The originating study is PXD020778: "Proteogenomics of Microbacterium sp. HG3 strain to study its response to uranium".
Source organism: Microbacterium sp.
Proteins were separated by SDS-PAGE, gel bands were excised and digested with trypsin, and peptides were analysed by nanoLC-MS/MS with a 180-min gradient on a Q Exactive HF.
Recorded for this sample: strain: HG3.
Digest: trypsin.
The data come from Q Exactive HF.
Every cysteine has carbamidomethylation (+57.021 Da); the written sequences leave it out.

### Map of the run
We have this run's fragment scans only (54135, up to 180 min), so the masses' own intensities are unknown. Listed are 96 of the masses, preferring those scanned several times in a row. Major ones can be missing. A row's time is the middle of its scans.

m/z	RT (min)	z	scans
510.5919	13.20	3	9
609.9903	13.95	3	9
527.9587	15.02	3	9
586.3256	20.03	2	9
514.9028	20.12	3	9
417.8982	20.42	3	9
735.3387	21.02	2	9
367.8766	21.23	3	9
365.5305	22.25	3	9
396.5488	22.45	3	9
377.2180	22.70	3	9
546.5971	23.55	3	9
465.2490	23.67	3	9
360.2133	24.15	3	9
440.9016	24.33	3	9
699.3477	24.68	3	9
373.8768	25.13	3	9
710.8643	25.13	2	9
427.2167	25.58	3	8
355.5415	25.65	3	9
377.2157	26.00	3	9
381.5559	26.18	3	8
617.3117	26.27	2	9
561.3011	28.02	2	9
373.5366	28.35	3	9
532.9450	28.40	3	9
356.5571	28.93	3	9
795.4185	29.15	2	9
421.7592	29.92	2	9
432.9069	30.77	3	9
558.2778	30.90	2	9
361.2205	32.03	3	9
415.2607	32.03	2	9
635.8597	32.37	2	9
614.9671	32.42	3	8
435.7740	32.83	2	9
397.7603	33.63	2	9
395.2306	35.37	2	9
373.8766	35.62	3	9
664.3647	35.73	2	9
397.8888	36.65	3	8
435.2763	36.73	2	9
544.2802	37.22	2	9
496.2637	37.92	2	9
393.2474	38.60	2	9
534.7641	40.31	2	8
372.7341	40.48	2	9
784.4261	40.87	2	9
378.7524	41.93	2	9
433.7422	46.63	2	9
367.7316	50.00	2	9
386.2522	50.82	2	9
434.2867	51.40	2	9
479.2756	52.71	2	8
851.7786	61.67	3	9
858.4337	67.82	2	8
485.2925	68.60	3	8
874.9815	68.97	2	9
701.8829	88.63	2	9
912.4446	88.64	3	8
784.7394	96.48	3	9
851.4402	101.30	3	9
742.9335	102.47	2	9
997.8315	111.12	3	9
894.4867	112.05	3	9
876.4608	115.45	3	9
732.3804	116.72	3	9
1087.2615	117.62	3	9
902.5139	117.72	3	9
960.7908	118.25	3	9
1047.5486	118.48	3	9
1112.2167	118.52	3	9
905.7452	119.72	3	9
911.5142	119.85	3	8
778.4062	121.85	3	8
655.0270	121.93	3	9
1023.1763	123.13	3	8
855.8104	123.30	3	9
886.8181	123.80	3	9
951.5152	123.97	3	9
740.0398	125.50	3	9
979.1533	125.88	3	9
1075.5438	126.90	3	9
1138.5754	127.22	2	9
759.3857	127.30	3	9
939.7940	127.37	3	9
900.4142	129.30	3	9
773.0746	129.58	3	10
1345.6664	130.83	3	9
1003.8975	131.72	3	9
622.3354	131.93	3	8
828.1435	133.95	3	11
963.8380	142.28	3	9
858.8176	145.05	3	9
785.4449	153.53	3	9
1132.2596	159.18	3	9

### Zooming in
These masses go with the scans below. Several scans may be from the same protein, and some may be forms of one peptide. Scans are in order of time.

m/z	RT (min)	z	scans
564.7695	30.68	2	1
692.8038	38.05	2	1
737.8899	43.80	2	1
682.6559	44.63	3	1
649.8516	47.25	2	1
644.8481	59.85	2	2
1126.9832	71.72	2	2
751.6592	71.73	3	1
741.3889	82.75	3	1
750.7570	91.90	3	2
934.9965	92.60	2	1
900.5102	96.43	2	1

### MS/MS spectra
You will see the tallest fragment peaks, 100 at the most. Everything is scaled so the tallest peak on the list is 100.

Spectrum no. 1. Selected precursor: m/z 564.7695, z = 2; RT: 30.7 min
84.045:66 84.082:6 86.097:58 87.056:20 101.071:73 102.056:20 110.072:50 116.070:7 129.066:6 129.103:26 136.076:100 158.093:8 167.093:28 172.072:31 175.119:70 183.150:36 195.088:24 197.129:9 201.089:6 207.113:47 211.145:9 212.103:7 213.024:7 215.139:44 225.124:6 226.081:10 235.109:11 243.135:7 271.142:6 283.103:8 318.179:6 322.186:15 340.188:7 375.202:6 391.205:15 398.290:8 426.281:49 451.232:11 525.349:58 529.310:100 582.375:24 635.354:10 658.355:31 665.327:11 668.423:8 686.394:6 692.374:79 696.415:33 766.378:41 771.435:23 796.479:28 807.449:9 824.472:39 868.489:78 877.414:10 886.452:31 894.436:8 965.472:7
Best hit: YAQTVDEFR (prob. 0.99)
Explained peaks:
y1: 175.119
y2: 322.186
y3: 451.232
y5: 665.327
y6: 766.378
y7: 894.436
y8: 965.472
b2: 235.109
y1-NH3: 158.093
y7-NH3: 877.414
a2: 207.113
imm. E-H2O: 84.045
imm. Q: 101.071
imm. E: 102.056
imm. Y: 136.076
Probably mixed in: RVAVVGNQPLEPSAVR [z=3] - b4 426.281, y5 529.310, b6 582.375, y6 658.355, b7 696.415, y7 771.435, b8 824.472, y8 868.489

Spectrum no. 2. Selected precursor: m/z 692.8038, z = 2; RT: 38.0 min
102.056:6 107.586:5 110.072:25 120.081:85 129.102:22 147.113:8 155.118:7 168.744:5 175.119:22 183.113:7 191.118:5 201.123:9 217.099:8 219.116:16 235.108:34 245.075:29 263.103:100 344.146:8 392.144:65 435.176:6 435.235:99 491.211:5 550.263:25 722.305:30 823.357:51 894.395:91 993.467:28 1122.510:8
Best hit: FDEVATGDDPYR (prob. 0.99)
Explained peaks:
y1: 175.119
y3: 435.235
y4: 550.263
y6: 722.305
y7: 823.357
y8: 894.395
y9: 993.467
y10: 1122.510
b2: 263.103
b3: 392.144
b4: 491.211
a2: 235.108
internal DE: 245.075
internal DEV: 344.146
imm. E: 102.056
imm. F: 120.081

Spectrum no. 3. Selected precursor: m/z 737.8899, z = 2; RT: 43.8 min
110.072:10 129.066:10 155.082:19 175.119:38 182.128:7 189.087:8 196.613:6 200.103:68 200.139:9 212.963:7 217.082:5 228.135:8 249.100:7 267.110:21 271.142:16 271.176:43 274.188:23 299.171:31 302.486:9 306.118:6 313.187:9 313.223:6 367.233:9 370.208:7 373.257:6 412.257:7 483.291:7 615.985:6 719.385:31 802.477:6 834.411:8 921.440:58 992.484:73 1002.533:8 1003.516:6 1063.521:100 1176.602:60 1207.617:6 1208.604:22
Best hit: AGAVLAASDCSVVVR (prob. 0.99)
Explained peaks:
y1: 175.119
y2: 274.188
y3: 373.257
y6: 719.385
y7: 834.411
y8: 921.440
y9: 992.484
y10: 1063.521
y11: 1176.602
b2: 129.066
b3: 200.103
b4: 299.171
b5: 412.257
b6: 483.291
a4: 271.176
internal GAV: 228.135

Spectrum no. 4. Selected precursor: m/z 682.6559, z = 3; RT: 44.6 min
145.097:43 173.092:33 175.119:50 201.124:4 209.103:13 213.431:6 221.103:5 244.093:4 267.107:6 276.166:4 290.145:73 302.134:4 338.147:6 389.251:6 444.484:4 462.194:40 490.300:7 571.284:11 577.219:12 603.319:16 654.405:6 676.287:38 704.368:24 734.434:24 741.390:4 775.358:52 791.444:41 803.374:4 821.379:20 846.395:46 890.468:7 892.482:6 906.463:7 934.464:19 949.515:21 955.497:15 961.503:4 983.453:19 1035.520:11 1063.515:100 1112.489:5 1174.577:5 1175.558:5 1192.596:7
Best hit: REGVEYSIEHAVVDGDDR (prob. 0.99)
Explained peaks:
y1: 175.119
y2: 290.145
y4: 462.194
y5: 577.219
y6: 676.287
y7: 775.358
y8: 846.395
y9: 983.453
y10: 1112.489
b5: 571.284
b7: 821.379
b8: 934.464
b9: 1063.515
b7-H2O: 803.374
a8: 906.463
internal SI: 201.124
internal HA: 209.103
internal EH: 267.107
internal EHA: 338.147
Probably mixed in: TAENGTGPFTLTR [z=2] - b2 173.092, y2 276.166, b3 302.134, y3 389.251, y4 490.300, y7 791.444, y9 949.515, y11 1192.596

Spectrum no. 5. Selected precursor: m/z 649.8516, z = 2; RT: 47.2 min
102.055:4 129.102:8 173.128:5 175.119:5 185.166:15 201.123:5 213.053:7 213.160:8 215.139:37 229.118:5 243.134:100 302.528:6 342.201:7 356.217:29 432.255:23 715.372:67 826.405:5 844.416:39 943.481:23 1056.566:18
Best hit: IELVEPADGTVR (prob. 0.99)
Explained peaks:
y1: 175.119
y4: 432.255
y7: 715.372
y8: 844.416
y9: 943.481
y10: 1056.566
b2: 243.134
b3: 356.217
y8-H2O: 826.405
a2: 215.139
internal TV-CO: 173.128
internal LV-CO: 185.166
internal TV: 201.123
internal LV: 213.160
internal VE: 229.118
internal ELV: 342.201
imm. E: 102.055

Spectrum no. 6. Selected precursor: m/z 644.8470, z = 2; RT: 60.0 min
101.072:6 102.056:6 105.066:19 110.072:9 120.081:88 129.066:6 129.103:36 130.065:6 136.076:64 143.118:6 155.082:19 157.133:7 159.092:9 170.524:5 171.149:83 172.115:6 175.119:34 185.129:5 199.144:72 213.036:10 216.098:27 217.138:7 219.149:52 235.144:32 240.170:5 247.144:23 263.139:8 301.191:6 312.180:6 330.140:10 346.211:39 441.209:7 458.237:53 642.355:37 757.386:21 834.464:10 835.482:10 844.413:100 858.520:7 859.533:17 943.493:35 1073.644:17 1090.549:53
Best hit: VVFVSDAIPGER (prob. 0.99)
Explained peaks:
y1: 175.119
y4: 458.237
y6: 642.355
y7: 757.386
y8: 844.413
y9: 943.493
y10: 1090.549
b2: 199.144
b3: 346.211
y4-NH3: 441.209
a2: 171.149
internal PG: 155.082
internal AI-CO: 157.133
internal AI: 185.129
internal VF-CO: 219.149
internal VF: 247.144
imm. E: 102.056
imm. F: 120.081

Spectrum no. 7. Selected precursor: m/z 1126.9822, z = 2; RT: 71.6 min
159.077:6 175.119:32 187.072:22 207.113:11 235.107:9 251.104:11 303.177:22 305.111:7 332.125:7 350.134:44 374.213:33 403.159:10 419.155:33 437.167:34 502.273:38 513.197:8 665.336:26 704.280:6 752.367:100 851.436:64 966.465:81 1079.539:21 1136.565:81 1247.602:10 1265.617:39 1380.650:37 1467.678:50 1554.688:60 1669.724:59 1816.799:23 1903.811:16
Best hit: DAYSFDSSDEGLDVSYQAQR (prob. 0.99)
Explained peaks:
y1: 175.119
y2: 303.177
y3: 374.213
y4: 502.273
y5: 665.336
y6: 752.367
y7: 851.436
y8: 966.465
y9: 1079.539
y10: 1136.565
y11: 1265.617
y12: 1380.650
y13: 1467.678
y14: 1554.688
y15: 1669.724
y16: 1816.799
y17: 1903.811
b2: 187.072
b3: 350.134
b4: 437.167
y11-H2O: 1247.602
b3-H2O: 332.125
b4-H2O: 419.155
a2: 159.077
internal AY-CO: 207.113
internal AY: 235.107
internal YS: 251.104
internal YSFD: 513.197

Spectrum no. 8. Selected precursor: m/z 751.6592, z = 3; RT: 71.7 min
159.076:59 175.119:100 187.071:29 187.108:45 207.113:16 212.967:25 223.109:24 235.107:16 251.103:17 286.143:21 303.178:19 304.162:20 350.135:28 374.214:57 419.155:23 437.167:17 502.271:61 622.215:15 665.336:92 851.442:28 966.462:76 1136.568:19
Same neutral mass as scan 7, in a different charge state and at about the same time. Shared peaks include scan 7's y1, y2, y3, y4, y5, y7, y8 and y10.
Best hit: DAYSFDSSDEGLDVSYQAQR (prob. 0.99)
Explained peaks:
y1: 175.119
y2: 303.178
y3: 374.214
y4: 502.271
y5: 665.336
y7: 851.442
y8: 966.462
y10: 1136.568
b2: 187.071
b3: 350.135
b4: 437.167
b4-H2O: 419.155
a2: 159.076
internal VS: 187.108
internal AY-CO: 207.113
internal YS-CO: 223.109
internal AY: 235.107
internal YS: 251.103

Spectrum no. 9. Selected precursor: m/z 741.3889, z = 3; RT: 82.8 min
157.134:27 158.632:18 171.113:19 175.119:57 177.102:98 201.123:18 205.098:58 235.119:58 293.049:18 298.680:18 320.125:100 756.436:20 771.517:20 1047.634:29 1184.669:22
Best hit: GFDLFPHSHHFEVVALLTR (prob. 0.90)
Explained peaks:
y1: 175.119
y7: 771.517
y9: 1047.634
y10: 1184.669
b2: 205.098
b3: 320.125
a2: 177.102
internal VA: 171.113
internal PH: 235.119

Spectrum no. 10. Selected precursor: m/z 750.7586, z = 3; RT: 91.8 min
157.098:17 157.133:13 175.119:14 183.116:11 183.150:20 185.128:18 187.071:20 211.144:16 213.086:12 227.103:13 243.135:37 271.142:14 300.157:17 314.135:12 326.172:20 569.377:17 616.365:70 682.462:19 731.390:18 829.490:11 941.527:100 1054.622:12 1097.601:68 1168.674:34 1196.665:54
Best hit: RSLVLLENDGVLPLDPTSALK (prob. 0.90)
Explained peaks:
y6: 616.365
y7: 731.390
y9: 941.527
y10: 1054.622
b5: 569.377
b6: 682.462
b10: 1097.601
b11: 1196.665
a11: 1168.674
internal GV: 157.098
internal AL-CO: 157.133
internal LP-CO: 183.150
internal AL: 185.128
internal LP: 211.144
internal DP: 213.086
internal LE: 243.135
internal DPT: 314.135
internal PLD: 326.172

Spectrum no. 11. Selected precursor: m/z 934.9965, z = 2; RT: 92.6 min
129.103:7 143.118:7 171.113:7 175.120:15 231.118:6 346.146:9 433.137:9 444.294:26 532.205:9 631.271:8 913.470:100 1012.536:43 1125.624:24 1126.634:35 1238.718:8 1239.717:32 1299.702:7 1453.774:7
Best hit: VMDADVLLVPAGEDGVLR (prob. 0.99)
Explained peaks:
y1: 175.120
y4: 444.294
y9: 913.470
y10: 1012.536
y11: 1125.624
y12: 1238.718
b2: 231.118
b3: 346.146
b5: 532.205
b6: 631.271
internal MDAD: 433.137

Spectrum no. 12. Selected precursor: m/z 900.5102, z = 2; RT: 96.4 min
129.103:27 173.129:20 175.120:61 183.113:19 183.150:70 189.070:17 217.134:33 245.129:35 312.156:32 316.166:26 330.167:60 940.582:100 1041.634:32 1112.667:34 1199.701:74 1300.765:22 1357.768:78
Best hit: LSELGTSATPLLVELTR (prob. 0.99)
Explained peaks:
y1: 175.120
y8: 940.582
y9: 1041.634
y10: 1112.667
y11: 1199.701
y13: 1357.768
b3: 330.167
b2-H2O: 183.113
b3-H2O: 312.156
a2: 173.129

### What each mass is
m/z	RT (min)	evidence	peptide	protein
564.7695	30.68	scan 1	YAQTVDEFR	HSP90 family protein (A0AAD3X503)
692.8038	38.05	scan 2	FDEVATGDDPYR	-
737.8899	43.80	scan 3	AGAVLAASDCSVVVR	HSP90 family protein (A0AAD3X503)
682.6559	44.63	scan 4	REGVEYSIEHAVVDGDDR	-
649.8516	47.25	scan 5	IELVEPADGTVR	Methyltransferase (A0AAJ6AQS0)
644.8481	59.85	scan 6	VVFVSDAIPGER	Methyltransferase (A0AAJ6AQS0)
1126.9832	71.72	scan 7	DAYSFDSSDEGLDVSYQAQR	-
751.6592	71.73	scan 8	DAYSFDSSDEGLDVSYQAQR	-
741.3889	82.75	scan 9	GFDLFPHSHHFEVVALLTR	Methyltransferase (A0AAJ6AQS0)
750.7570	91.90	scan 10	RSLVLLENDGVLPLDPTSALK	-
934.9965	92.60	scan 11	VMDADVLLVPAGEDGVLR	-
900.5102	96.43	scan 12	LSELGTSATPLLVELTR	-

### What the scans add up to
- Scans 1 and 3: 2 peptides of HSP90 family protein (F6W70_03250, A0AAD3X503, Microbacterium maritypicum). These scans cover residues 396-404 and 470-484 of its 614 residues.
- Scans 5, 6 and 9: 3 peptides of Methyltransferase (PWF71_05640, A0AAJ6AQS0, Microbacterium maritypicum). These scans cover residues 30-41, 194-205 and 396-414 of its 414 residues.